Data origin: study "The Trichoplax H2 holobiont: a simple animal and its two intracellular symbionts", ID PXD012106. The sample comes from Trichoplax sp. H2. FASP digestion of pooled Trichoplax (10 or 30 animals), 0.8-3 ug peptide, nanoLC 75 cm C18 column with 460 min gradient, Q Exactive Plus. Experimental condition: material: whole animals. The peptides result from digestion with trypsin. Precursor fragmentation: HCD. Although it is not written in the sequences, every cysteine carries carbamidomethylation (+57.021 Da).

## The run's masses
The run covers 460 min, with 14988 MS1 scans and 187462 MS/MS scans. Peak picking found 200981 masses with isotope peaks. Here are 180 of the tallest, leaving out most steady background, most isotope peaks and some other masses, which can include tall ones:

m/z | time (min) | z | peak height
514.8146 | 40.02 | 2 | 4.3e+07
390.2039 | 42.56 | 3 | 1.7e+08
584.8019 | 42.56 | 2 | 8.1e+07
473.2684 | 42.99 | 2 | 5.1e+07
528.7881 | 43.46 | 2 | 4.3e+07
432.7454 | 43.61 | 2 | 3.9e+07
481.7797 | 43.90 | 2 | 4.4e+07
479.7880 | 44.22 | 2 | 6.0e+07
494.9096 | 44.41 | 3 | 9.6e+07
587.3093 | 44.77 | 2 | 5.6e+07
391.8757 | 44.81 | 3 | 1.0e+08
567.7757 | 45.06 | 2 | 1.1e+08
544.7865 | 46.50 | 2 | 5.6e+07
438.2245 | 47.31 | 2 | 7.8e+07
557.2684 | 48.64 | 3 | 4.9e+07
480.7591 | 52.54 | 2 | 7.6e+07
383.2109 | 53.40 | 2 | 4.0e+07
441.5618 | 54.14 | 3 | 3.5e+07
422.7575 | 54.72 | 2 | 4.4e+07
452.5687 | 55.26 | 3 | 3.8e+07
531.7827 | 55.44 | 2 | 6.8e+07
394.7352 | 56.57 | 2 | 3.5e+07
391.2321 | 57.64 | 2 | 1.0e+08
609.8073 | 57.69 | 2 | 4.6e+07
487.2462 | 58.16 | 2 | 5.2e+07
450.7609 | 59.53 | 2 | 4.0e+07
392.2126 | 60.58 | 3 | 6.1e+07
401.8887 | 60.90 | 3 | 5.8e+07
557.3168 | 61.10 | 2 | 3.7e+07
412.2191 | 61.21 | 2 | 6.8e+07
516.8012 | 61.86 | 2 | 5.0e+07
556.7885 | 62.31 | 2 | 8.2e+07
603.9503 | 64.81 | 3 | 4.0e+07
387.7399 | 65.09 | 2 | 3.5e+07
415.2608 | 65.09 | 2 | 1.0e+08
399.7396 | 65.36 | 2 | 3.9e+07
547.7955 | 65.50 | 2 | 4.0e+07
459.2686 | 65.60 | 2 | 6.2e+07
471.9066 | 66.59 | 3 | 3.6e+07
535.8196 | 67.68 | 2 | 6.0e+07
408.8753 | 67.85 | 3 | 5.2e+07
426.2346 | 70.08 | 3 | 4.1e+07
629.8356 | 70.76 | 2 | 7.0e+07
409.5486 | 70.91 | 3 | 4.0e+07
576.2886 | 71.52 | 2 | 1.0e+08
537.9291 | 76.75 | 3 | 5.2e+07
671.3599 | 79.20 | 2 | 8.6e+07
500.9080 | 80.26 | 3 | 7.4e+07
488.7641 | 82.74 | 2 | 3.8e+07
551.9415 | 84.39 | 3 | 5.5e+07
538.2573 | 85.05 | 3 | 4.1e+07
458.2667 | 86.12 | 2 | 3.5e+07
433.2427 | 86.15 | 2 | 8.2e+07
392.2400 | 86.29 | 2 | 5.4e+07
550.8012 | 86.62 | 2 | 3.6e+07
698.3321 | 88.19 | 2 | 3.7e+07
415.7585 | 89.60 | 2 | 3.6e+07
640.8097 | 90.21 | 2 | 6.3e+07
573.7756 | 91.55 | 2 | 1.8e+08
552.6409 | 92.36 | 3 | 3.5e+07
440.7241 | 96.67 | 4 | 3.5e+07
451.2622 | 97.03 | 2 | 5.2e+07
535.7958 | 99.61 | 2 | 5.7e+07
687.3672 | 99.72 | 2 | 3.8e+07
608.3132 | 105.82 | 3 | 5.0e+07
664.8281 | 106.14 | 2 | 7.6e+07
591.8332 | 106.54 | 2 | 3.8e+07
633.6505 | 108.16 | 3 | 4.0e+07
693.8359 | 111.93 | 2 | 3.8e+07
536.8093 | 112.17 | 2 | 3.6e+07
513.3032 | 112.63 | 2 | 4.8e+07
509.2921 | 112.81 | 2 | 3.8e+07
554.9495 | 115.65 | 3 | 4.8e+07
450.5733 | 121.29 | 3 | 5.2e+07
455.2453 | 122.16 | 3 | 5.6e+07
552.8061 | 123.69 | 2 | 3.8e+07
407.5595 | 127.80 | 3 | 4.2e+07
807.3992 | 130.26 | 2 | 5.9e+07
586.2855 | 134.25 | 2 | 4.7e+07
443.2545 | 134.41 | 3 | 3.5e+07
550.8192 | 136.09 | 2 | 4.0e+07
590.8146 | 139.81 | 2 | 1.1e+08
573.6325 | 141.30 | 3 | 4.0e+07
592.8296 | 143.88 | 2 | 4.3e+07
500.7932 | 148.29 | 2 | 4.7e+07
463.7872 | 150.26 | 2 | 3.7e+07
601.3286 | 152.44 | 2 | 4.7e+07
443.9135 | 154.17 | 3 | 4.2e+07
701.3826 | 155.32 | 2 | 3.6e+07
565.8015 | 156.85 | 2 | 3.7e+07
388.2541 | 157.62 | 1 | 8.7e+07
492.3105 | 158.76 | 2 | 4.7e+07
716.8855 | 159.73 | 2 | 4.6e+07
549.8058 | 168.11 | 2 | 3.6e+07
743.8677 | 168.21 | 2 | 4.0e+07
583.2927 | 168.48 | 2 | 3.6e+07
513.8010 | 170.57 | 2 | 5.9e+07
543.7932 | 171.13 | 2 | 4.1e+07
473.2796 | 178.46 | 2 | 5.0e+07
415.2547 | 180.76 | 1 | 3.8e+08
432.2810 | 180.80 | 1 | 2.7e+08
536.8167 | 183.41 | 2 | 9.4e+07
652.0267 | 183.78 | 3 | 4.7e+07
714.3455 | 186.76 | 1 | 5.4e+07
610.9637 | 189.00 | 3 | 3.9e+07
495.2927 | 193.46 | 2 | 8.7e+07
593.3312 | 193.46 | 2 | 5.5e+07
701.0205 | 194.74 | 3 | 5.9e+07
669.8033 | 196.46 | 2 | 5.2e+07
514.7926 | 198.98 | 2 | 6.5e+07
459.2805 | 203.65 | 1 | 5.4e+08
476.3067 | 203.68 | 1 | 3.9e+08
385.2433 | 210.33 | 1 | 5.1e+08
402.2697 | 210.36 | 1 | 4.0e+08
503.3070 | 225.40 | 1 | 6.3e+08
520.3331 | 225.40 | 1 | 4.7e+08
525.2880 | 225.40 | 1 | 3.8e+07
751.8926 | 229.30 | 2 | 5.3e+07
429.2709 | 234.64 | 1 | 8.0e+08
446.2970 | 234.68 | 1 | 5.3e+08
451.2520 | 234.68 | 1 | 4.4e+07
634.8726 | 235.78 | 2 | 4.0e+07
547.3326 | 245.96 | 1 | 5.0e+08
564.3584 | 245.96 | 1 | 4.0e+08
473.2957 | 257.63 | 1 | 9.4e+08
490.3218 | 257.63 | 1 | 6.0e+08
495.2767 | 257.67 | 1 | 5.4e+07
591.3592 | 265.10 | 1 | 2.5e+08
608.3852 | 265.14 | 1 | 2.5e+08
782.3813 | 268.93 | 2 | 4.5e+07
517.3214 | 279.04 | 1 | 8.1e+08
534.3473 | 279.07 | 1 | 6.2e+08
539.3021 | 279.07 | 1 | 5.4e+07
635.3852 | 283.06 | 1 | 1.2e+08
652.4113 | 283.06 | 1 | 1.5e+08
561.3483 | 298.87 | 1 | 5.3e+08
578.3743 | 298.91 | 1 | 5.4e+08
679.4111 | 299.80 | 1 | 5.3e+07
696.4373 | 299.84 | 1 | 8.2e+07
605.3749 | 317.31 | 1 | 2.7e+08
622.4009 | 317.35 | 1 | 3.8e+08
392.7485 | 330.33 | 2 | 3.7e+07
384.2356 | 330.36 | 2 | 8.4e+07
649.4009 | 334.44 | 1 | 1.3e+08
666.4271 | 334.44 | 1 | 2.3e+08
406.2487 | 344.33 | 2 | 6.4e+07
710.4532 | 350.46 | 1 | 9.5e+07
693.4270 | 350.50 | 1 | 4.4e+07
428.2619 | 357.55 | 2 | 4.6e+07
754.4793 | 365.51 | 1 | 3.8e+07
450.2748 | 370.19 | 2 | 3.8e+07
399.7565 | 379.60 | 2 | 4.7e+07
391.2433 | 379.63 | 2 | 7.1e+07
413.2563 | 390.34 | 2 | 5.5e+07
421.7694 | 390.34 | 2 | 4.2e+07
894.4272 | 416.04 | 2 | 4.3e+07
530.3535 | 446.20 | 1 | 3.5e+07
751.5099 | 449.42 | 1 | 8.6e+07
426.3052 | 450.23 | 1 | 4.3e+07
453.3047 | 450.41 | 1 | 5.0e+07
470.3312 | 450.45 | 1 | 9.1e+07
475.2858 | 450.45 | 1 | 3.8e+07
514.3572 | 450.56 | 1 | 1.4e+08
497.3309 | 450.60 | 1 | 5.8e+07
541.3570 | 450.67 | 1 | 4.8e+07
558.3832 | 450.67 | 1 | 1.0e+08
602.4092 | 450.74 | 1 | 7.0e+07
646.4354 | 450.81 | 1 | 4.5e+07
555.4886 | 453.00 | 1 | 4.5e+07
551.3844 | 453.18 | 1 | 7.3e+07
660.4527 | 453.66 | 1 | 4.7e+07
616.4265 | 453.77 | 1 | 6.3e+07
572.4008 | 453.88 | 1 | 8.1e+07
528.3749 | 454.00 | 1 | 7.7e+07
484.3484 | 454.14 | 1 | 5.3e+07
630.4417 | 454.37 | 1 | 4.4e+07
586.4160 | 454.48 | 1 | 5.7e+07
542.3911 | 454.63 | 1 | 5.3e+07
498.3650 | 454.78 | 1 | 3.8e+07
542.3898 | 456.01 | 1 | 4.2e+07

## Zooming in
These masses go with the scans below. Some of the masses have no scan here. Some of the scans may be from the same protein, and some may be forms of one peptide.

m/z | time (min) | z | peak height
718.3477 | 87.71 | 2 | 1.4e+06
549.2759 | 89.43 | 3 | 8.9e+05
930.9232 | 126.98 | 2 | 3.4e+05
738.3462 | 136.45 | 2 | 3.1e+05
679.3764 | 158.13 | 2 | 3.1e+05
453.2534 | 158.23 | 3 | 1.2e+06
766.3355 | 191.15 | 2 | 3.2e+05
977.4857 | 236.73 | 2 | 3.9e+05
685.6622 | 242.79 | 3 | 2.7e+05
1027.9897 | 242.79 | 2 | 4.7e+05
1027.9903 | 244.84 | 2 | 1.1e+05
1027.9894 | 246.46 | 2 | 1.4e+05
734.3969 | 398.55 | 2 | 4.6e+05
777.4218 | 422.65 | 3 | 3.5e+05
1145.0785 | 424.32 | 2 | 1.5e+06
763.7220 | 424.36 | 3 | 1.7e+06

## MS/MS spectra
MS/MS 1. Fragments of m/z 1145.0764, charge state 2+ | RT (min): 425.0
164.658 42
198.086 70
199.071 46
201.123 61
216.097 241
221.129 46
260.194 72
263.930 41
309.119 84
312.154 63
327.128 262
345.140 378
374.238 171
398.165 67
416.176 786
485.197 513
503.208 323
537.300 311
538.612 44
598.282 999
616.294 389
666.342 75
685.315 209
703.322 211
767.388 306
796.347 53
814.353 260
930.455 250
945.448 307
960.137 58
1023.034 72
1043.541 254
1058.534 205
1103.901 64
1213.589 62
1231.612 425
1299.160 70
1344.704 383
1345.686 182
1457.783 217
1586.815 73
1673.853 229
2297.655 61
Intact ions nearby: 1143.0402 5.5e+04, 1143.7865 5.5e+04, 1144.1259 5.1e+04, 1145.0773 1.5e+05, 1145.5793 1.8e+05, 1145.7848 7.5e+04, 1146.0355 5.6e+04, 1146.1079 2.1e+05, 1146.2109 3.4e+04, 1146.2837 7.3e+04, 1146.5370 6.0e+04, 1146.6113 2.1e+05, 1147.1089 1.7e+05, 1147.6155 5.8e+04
Leading candidate: [+42.0106]-SSQASLSEILSTLYTEYNLK (0.99)
Source protein: Dolichyl-diphosphooligosaccharide--protein glycosyltransferase subunit DAD1 (TRIADDRAFT_55825, B3RVY9, Trichoplax adhaerens)
Peak assignments:
mz,ion
198.086,internal SQ-H2O
199.071,b2-H2O
201.123,internal SL
216.097,internal SQ
260.194,y2
327.128,b3-H2O
345.140,b3
374.238,y3
398.165,b4-H2O
416.176,b4
485.197,b5-H2O
503.208,b5
537.300,y4
598.282,b6-H2O
616.294,b6
666.342,y5
685.315,b7-H2O
703.322,b7
767.388,y6
814.353,b8-H2O
930.455,y7
945.448,b9
1043.541,y8
1058.534,b10
1213.589,y10-H2O
1231.612,y10
1344.704,y11
1457.783,y12
1586.815,y13
1673.853,y14

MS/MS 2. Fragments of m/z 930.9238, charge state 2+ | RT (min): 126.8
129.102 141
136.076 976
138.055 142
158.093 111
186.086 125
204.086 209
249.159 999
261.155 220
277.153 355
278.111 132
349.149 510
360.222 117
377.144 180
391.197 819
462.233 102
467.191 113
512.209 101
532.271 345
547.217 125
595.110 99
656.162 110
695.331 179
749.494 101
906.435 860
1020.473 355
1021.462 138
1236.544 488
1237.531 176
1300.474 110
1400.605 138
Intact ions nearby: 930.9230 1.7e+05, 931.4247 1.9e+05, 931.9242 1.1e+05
Leading candidate: LYNAYSENPNYGDVNK (0.99)
Source protein: SH3 domain-containing protein (TRIADDRAFT_53065, B3RN74, Trichoplax adhaerens)
Peak assignments:
mz,ion
129.102,y1-H2O
136.076,Imm-Y
158.093,internal NA-CO
186.086,internal NA
249.159,a2
261.155,y2
277.153,b2
278.111,internal YN
349.149,internal YNA
360.222,y3
391.197,b3
462.233,b4
512.209,internal YNAY
532.271,y5
547.217,internal PNYGD
695.331,y6
906.435,y8
1020.473,y9
1236.544,y11

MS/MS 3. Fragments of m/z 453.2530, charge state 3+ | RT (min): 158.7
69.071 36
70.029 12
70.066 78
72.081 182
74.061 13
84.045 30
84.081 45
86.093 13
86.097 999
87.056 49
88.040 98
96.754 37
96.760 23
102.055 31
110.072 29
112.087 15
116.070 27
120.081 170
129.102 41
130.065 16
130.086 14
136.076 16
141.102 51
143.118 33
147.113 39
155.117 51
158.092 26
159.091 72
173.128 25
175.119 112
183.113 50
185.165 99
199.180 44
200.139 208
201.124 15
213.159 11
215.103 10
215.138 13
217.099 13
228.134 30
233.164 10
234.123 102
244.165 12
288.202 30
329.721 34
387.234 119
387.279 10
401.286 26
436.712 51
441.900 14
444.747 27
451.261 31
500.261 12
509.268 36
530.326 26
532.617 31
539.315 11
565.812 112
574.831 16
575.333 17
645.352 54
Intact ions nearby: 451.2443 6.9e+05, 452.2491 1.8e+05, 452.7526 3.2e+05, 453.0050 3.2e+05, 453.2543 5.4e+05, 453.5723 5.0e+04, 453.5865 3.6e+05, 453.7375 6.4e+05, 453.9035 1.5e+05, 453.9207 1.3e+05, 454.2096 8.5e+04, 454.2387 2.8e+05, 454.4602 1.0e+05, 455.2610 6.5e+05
Leading candidate: NILEDDRLTIR (0.99)
Source protein: Luciferin 4-monooxygenase (TRIADDRAFT_56240, B3RXK3, Trichoplax adhaerens)
Peak assignments:
mz,ion
74.061,Imm-T
84.045,Imm-E-H2O
86.097,Imm-L/I
87.056,a1
88.040,Imm-D
102.055,Imm-E
112.087,Imm-R-NH3
158.092,y1-NH3
175.119,y1
200.139,a2
215.138,internal LT
228.134,b2
288.202,y2
329.721,y5²⁺
387.234,y6²⁺
444.747,y7²⁺
500.261,y8-H2O²⁺
509.268,y8²⁺
565.812,y9²⁺

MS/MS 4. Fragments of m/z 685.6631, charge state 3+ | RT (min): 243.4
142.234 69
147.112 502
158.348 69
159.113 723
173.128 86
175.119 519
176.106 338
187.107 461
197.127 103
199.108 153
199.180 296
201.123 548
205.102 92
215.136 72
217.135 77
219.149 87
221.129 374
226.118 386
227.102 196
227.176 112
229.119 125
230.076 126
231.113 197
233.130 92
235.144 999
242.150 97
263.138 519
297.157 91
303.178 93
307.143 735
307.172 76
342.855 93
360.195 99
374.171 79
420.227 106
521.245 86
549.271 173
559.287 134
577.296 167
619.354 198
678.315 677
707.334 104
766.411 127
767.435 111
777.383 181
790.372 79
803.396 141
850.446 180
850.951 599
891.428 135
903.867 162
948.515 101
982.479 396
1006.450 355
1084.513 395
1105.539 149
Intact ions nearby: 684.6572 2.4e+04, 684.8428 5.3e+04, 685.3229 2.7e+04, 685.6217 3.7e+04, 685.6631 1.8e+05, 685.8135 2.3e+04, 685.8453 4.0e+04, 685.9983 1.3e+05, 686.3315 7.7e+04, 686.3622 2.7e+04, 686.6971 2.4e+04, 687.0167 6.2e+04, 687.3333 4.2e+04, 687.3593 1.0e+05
Leading candidate: YVVTNPEFVDNVEEICK (0.99)
Source protein: Luciferin 4-monooxygenase (TRIADDRAFT_56240, B3RXK3, Trichoplax adhaerens)
Peak assignments:
mz,ion
147.112,y1
235.144,a2
263.138,b2
307.143,y2
374.171,internal PEF
420.227,y3
549.271,y4
559.287,b5-H2O
577.296,b5
678.315,y5
777.383,y6
803.396,b7
891.428,y7
1006.450,y8

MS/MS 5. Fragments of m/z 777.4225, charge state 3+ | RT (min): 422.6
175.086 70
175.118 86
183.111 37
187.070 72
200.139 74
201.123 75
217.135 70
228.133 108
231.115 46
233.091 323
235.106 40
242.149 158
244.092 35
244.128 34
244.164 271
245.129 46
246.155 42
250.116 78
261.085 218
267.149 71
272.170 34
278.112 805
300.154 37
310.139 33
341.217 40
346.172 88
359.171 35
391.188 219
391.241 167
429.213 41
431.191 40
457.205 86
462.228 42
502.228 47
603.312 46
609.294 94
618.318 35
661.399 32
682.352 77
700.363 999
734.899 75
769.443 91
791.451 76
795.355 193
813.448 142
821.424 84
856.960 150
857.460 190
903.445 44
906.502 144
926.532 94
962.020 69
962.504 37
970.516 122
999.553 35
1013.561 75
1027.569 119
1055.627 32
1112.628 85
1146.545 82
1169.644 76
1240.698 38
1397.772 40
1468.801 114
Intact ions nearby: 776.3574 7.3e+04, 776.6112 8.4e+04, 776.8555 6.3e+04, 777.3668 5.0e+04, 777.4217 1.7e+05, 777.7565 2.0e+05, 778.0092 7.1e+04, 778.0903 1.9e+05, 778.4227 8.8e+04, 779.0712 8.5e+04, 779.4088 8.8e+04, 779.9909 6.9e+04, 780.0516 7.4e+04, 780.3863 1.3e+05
Leading candidate: YNLQVMIADIDKLLPPDFPK (0.99)
Source protein: SH3 domain-containing protein (TRIADDRAFT_53065, B3RN74, Trichoplax adhaerens)
Peak assignments:
mz,ion
187.070,internal AD
200.139,internal NL-CO
217.135,internal MI-CO
228.133,internal NL
231.115,internal VM
242.149,internal LQ
244.128,internal DK
244.164,y2
245.129,internal MI
250.116,a2
261.085,b2-NH3
278.112,b2
300.154,internal IAD
310.139,internal PPD
341.217,internal LQV
359.171,internal QVM
391.241,y3
457.205,internal PPDF
502.228,b4-NH3
603.312,y5
618.318,b5
682.352,y6-H2O
700.363,y6
734.899,y13²⁺
791.451,y14²⁺
813.448,y7
856.960,y15²⁺
857.460,y15²⁺ isotope
906.502,y16²⁺
926.532,y8
962.020,y17-NH3²⁺
970.516,b17²⁺
1169.644,y10
1397.772,y12
1468.801,y13

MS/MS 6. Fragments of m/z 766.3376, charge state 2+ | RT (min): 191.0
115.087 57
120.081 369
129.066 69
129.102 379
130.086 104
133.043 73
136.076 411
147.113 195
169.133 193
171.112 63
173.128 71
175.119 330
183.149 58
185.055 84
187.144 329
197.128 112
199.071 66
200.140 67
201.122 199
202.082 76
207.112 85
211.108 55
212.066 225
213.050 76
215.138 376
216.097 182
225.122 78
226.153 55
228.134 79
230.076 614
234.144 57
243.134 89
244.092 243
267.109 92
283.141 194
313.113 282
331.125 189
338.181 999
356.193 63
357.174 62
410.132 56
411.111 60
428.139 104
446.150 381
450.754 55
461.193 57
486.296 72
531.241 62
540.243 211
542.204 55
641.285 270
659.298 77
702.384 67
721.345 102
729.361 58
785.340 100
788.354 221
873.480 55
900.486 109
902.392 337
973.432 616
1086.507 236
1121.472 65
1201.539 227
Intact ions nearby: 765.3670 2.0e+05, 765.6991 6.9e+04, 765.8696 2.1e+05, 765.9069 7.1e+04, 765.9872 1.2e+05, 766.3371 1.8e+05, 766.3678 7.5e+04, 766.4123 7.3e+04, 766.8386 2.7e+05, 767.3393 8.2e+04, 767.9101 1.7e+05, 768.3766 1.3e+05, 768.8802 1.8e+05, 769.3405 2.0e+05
Leading candidate: DNTDIANFTSDYR (0.99)
Source protein: SH3 domain-containing protein (TRIADDRAFT_53065, B3RN74, Trichoplax adhaerens)
Peak assignments:
mz,ion
120.081,Imm-F
136.076,Imm-Y
175.119,y1
202.082,a2
212.066,b2-H2O
213.050,b2-NH3
216.097,internal NT
230.076,b2
313.113,b3-H2O
331.125,b3
338.181,y2
428.139,b4-H2O
446.150,b4
540.243,y4
542.204,b5-NH3
641.285,y5
788.354,y6
902.392,y7
973.432,y8
1086.507,y9
1201.539,y10

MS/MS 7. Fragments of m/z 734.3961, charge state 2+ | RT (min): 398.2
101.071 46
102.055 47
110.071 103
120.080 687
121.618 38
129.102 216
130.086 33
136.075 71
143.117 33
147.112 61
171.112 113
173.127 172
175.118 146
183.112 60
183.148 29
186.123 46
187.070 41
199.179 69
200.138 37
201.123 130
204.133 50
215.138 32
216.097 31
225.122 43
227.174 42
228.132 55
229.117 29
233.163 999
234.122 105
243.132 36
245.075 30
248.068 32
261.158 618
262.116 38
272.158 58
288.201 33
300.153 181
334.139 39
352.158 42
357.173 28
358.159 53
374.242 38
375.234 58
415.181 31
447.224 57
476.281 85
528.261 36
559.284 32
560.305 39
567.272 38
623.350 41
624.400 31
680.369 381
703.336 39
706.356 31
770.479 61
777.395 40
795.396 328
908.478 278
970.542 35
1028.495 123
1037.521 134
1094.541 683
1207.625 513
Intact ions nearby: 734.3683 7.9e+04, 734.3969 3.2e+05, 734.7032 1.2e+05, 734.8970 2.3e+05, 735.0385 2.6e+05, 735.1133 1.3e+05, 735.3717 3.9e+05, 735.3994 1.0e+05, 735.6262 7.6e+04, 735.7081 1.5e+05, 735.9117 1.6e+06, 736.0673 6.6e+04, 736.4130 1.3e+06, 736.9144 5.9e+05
Leading candidate: FIIGELDGFTSIR (0.99)
Source protein: Luciferin 4-monooxygenase (TRIADDRAFT_56240, B3RXK3, Trichoplax adhaerens)
Peak assignments:
mz,ion
102.055,Imm-E
120.080,Imm-F
143.117,internal IG-CO
171.112,internal IG
173.127,internal SI-CO
175.118,y1
183.112,internal SI-H2O
187.070,internal GE
199.179,internal II-CO
201.123,internal SI
215.138,internal EL-CO
225.122,internal EL-H2O
227.174,internal II
229.117,internal LD
233.163,a2
243.132,internal EL
261.158,b2
288.201,y2
300.153,internal IGE
358.159,internal ELD
374.242,b3
375.234,y3
415.181,internal GELD
476.281,y4
560.305,b5
623.350,y5
680.369,y6
795.396,y7
908.478,y8
1037.521,y9
1094.541,y10
1207.625,y11

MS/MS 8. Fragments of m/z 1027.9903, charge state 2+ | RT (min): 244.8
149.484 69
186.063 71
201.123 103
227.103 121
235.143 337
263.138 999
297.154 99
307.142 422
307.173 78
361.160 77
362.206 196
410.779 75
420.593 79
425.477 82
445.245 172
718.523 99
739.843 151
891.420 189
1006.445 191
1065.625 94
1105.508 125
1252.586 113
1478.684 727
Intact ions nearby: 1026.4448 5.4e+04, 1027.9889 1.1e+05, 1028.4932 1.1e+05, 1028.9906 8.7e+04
Same neutral mass as scan 4, in a different charge state. Shared peaks include scan 4's b2, y2, y7 and y8.
Leading candidate: YVVTNPEFVDNVEEICK (0.99)
Source protein: Luciferin 4-monooxygenase (TRIADDRAFT_56240, B3RXK3, Trichoplax adhaerens)
Peak assignments:
mz,ion
201.123,internal VT
227.103,internal PE
235.143,a2
263.138,b2
307.142,y2
362.206,b3
445.245,b4-H2O
739.843,y12²⁺
891.420,y7
1006.445,y8
1105.508,y9
1252.586,y10
1478.684,y12

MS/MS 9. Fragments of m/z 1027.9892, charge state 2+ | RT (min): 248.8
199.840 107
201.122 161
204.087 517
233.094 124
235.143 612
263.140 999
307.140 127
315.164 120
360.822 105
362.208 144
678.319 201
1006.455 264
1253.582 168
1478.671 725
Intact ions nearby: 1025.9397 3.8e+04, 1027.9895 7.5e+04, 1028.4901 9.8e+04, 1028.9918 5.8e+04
The same precursor as scan 8, but 4 min later. The peaks in common include scan 8's b2, b3, y2, y8 and y12.
Leading candidate: YVVTNPEFVDNVEEICK (0.90)
Source protein: Luciferin 4-monooxygenase (TRIADDRAFT_56240, B3RXK3, Trichoplax adhaerens)
Peak assignments:
mz,ion
201.122,internal VT
235.143,a2
263.140,b2
307.140,y2
362.208,b3
678.319,y5
1006.455,y8
1478.671,y12

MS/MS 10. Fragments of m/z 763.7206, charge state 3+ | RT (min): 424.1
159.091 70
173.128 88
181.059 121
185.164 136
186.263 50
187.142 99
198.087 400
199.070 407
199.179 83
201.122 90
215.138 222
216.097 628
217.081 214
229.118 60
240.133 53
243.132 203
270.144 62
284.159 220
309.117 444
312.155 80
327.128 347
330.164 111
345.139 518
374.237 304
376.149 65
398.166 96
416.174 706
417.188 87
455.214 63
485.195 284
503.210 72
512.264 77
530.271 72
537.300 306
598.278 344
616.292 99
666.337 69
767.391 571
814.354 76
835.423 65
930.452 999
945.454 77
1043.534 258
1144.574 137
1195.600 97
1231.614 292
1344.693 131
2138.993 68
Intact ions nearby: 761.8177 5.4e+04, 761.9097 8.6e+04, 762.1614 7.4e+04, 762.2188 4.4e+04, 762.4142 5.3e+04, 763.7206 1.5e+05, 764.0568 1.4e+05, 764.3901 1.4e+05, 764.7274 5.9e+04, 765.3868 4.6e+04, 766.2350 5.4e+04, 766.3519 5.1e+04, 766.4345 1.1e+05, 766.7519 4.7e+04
The same neutral mass as scan 1, at another charge. The peaks in common include scan 1's y3, y4, y5, y6, y7, y8, y10 and y11.
Leading candidate: [+42.0106]-SSQASLSEILSTLYTEYNLK (0.99)
Source protein: Dolichyl-diphosphooligosaccharide--protein glycosyltransferase subunit DAD1 (TRIADDRAFT_55825, B3RVY9, Trichoplax adhaerens)
Peak assignments:
mz,ion
173.128,internal SL-CO
187.142,internal TL-CO
198.087,internal SQ-H2O
199.070,b2-H2O
201.122,internal SL
215.138,internal TL
216.097,internal SQ
217.081,b2
243.132,internal EI
312.155,internal LSE-H2O
327.128,b3-H2O
330.164,internal LSE
345.139,b3
374.237,y3
398.166,b4-H2O
416.174,b4
485.195,b5-H2O
503.210,b5
537.300,y4
598.278,b6-H2O
616.292,b6
666.337,y5
767.391,y6
814.354,b8-H2O
930.452,y7
945.454,b9
1043.534,y8
1144.574,y9
1231.614,y10
1344.693,y11

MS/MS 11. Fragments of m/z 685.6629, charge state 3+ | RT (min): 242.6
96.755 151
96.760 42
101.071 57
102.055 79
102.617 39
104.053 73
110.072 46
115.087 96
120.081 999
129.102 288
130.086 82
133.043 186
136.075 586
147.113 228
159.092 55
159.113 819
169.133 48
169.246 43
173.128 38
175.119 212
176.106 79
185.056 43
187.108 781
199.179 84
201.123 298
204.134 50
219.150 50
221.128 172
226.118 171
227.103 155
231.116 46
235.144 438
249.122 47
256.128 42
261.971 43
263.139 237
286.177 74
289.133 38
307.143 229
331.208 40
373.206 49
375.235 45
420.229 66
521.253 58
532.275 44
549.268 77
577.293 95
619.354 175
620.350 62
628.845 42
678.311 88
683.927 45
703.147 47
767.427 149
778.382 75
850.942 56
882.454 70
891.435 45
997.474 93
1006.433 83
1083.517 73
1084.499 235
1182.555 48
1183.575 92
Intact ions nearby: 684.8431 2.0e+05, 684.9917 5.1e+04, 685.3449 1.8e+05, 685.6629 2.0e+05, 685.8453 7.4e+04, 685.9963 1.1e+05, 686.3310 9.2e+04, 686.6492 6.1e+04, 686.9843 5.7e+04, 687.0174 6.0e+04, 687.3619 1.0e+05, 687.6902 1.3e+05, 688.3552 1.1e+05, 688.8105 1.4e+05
Same precursor as scan 4. Shared peaks include scan 4's b5, y1, y2, y3, y4, y5, y7 and y8.
Leading candidate: YVVTNPEFVDNVEEICK (0.99)
Source protein: Luciferin 4-monooxygenase (TRIADDRAFT_56240, B3RXK3, Trichoplax adhaerens)
Peak assignments:
mz,ion
102.055,Imm-E
120.081,Imm-F
129.102,y1-H2O
130.086,y1-NH3
133.043,Imm-C(cam)
136.075,Imm-Y
147.113,y1
235.144,a2
263.139,b2
289.133,y2-H2O
307.143,y2
420.229,y3
549.268,y4
577.293,b5
678.311,y5
891.435,y7
1006.433,y8
Probably mixed in: SVVSDDFPFTVR, 2+, precursor 684.84. Ions: y1 175.119, b2 187.108, b3 286.177, b4 373.206, y3 375.235, y5 619.354

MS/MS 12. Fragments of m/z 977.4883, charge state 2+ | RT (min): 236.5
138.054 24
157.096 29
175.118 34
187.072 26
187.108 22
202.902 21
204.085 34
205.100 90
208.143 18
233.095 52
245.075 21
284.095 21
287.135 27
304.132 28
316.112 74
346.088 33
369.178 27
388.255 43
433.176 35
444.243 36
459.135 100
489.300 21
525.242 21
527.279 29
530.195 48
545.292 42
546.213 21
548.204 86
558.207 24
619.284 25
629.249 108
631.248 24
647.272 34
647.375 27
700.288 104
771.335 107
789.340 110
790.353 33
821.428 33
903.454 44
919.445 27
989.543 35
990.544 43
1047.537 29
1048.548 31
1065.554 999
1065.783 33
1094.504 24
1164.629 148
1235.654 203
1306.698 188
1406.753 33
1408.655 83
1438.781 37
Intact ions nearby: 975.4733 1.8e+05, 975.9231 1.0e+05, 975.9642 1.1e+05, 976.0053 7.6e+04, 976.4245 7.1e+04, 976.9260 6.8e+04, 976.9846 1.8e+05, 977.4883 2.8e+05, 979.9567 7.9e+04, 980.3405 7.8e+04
Leading candidate: TMAEDVAAVPFSSGTTGLAK isolated at M+1 (0.99)
Source protein: Luciferin 4-monooxygenase (TRIADDRAFT_56240, B3RXK3, Trichoplax adhaerens)
Peak assignments:
mz,ion
205.100,a2
233.095,b2
245.075,internal ED
304.132,b3
316.112,internal AED
388.255,y4
433.176,b4
489.300,y5
530.195,b5-H2O
548.204,b5
629.249,b6-H2O
647.272,b6
647.375,y7
700.288,b7-H2O
771.335,b8-H2O
789.340,b8
821.428,y9
1047.537,y11-H2O
1048.548,y11-NH3
1065.554,y11
1164.629,y12
1235.654,y13
1306.698,y14

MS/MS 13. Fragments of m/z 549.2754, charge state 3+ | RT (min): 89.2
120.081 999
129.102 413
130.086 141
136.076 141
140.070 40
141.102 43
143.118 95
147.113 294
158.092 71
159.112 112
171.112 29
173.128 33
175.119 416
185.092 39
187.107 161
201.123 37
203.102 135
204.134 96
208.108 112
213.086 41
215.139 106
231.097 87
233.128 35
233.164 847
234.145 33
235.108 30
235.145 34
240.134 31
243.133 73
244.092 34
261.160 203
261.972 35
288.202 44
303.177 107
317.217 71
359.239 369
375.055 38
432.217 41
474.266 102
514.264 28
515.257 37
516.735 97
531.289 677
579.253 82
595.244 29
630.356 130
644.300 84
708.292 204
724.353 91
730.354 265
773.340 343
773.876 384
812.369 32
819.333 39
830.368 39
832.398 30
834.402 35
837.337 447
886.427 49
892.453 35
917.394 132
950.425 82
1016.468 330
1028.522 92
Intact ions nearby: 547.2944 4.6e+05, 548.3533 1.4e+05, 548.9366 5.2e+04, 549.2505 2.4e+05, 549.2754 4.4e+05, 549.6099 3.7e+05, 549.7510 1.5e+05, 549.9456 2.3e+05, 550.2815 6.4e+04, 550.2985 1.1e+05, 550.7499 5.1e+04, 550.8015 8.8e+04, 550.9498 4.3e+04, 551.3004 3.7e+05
Leading candidate: unknown

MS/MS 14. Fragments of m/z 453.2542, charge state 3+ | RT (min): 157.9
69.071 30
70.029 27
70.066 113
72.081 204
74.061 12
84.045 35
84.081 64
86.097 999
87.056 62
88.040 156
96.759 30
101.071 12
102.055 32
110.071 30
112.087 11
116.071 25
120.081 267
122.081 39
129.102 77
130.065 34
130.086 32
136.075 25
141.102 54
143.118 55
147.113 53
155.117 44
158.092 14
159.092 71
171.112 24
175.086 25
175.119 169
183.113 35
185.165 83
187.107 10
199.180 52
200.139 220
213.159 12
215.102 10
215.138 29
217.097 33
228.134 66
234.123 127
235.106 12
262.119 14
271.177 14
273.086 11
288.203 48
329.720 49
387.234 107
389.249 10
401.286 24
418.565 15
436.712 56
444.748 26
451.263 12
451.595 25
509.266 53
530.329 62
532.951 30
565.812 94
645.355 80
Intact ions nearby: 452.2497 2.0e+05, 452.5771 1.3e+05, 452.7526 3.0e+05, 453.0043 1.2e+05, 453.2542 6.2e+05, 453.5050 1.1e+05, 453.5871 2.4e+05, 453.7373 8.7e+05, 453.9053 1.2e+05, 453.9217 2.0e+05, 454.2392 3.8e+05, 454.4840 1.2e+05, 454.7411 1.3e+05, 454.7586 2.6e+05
The same precursor as scan 3. Recurring here: scan 3's b2, y1, y2, y5²⁺, y6²⁺, y7²⁺, y8²⁺ and y9²⁺.
Leading candidate: NILEDDRLTIR (0.99)
Source protein: Luciferin 4-monooxygenase (TRIADDRAFT_56240, B3RXK3, Trichoplax adhaerens)
Peak assignments:
mz,ion
74.061,Imm-T
84.045,Imm-E-H2O
86.097,Imm-L/I
87.056,a1
88.040,Imm-D
102.055,Imm-E
112.087,Imm-R-NH3
158.092,y1-NH3
175.119,y1
200.139,a2
215.138,internal LT
228.134,b2
271.177,y2-NH3
288.203,y2
329.720,y5²⁺
387.234,y6²⁺
389.249,y3
444.748,y7²⁺
509.266,y8²⁺
565.812,y9²⁺

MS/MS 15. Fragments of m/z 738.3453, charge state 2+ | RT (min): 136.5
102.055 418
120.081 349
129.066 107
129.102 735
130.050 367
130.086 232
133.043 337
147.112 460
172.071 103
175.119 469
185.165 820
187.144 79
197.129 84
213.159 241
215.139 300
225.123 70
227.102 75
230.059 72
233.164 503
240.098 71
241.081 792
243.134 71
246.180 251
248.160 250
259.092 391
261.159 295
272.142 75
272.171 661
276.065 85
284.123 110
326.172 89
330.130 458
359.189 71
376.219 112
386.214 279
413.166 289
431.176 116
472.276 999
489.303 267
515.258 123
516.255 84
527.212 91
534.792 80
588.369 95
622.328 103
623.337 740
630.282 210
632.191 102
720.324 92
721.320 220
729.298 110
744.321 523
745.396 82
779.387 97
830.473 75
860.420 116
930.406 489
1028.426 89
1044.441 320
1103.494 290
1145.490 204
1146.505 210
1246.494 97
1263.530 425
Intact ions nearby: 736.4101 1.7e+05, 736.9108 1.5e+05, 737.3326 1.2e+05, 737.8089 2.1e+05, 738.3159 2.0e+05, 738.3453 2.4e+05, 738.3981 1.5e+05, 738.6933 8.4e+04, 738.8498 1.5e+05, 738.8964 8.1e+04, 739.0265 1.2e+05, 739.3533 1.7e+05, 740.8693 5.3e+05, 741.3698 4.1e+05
Leading candidate: IVCDQDCLPEVK (0.99)
Source protein: Inositol 1,4,5-trisphosphate receptor (TRIADDRAFT_56365, B3RXX7, Trichoplax adhaerens)
Peak assignments:
mz,ion
102.055,Imm-E
129.102,y1-H2O
130.086,y1-NH3
133.043,Imm-C(cam)
147.112,y1
185.165,a2
213.159,b2
246.180,y2
326.172,internal PEV
472.276,y4
745.396,y6
860.420,y7
1103.494,y9
1246.494,y10-NH3
1263.530,y10
Probably mixed in: FLEQQNQVLQTK, 2+, precursor 738.40. Ions: y2 248.160, b2 261.159, y3 376.219, y4 489.303, y5 588.369, y7 830.473

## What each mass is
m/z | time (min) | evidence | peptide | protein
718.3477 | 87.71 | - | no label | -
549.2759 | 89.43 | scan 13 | no label | -
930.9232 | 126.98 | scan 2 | LYNAYSENPNYGDVNK | SH3 domain-containing protein (B3RN74)
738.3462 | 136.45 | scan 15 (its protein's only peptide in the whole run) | IVCDQDCLPEVK | Inositol 1,4,5-trisphosphate receptor (B3RXX7) (rests on one peptide)
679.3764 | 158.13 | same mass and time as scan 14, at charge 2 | NILEDDRLTIR | Luciferin 4-monooxygenase (B3RXK3)
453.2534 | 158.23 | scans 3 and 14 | NILEDDRLTIR | Luciferin 4-monooxygenase (B3RXK3)
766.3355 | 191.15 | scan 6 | DNTDIANFTSDYR | SH3 domain-containing protein (B3RN74)
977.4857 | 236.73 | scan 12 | TMAEDVAAVPFSSGTTGLAK isolated at M+1 | Luciferin 4-monooxygenase (B3RXK3)
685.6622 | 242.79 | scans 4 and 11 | YVVTNPEFVDNVEEICK | Luciferin 4-monooxygenase (B3RXK3)
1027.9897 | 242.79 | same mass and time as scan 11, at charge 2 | YVVTNPEFVDNVEEICK | Luciferin 4-monooxygenase (B3RXK3)
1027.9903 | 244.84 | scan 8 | YVVTNPEFVDNVEEICK | Luciferin 4-monooxygenase (B3RXK3)
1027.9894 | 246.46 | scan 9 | YVVTNPEFVDNVEEICK | Luciferin 4-monooxygenase (B3RXK3)
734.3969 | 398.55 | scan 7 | FIIGELDGFTSIR | Luciferin 4-monooxygenase (B3RXK3)
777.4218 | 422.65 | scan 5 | YNLQVMIADIDKLLPPDFPK | SH3 domain-containing protein (B3RN74)
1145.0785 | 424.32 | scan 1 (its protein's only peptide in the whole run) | [+42.0106]-SSQASLSEILSTLYTEYNLK | Dolichyl-diphosphooligosaccharide--protein glycosyltransferase subunit DAD1 (B3RVY9) (rests on one peptide)
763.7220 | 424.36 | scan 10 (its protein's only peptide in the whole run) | [+42.0106]-SSQASLSEILSTLYTEYNLK | Dolichyl-diphosphooligosaccharide--protein glycosyltransferase subunit DAD1 (B3RVY9) (rests on one peptide)

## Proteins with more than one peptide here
- Scans 2, 5 and 6: 3 peptides of SH3 domain-containing protein (TRIADDRAFT_53065, B3RN74, Trichoplax adhaerens). These scans cover residues 339-354, 374-393 and 431-443 of its 499 residues.
- Scans 3, 4, 7, 8, 9, 11, 12 and 14: 4 peptides of Luciferin 4-monooxygenase (TRIADDRAFT_56240, B3RXK3, Trichoplax adhaerens). These scans cover residues 113-129, 137-160 and 165-184 of its 522 residues.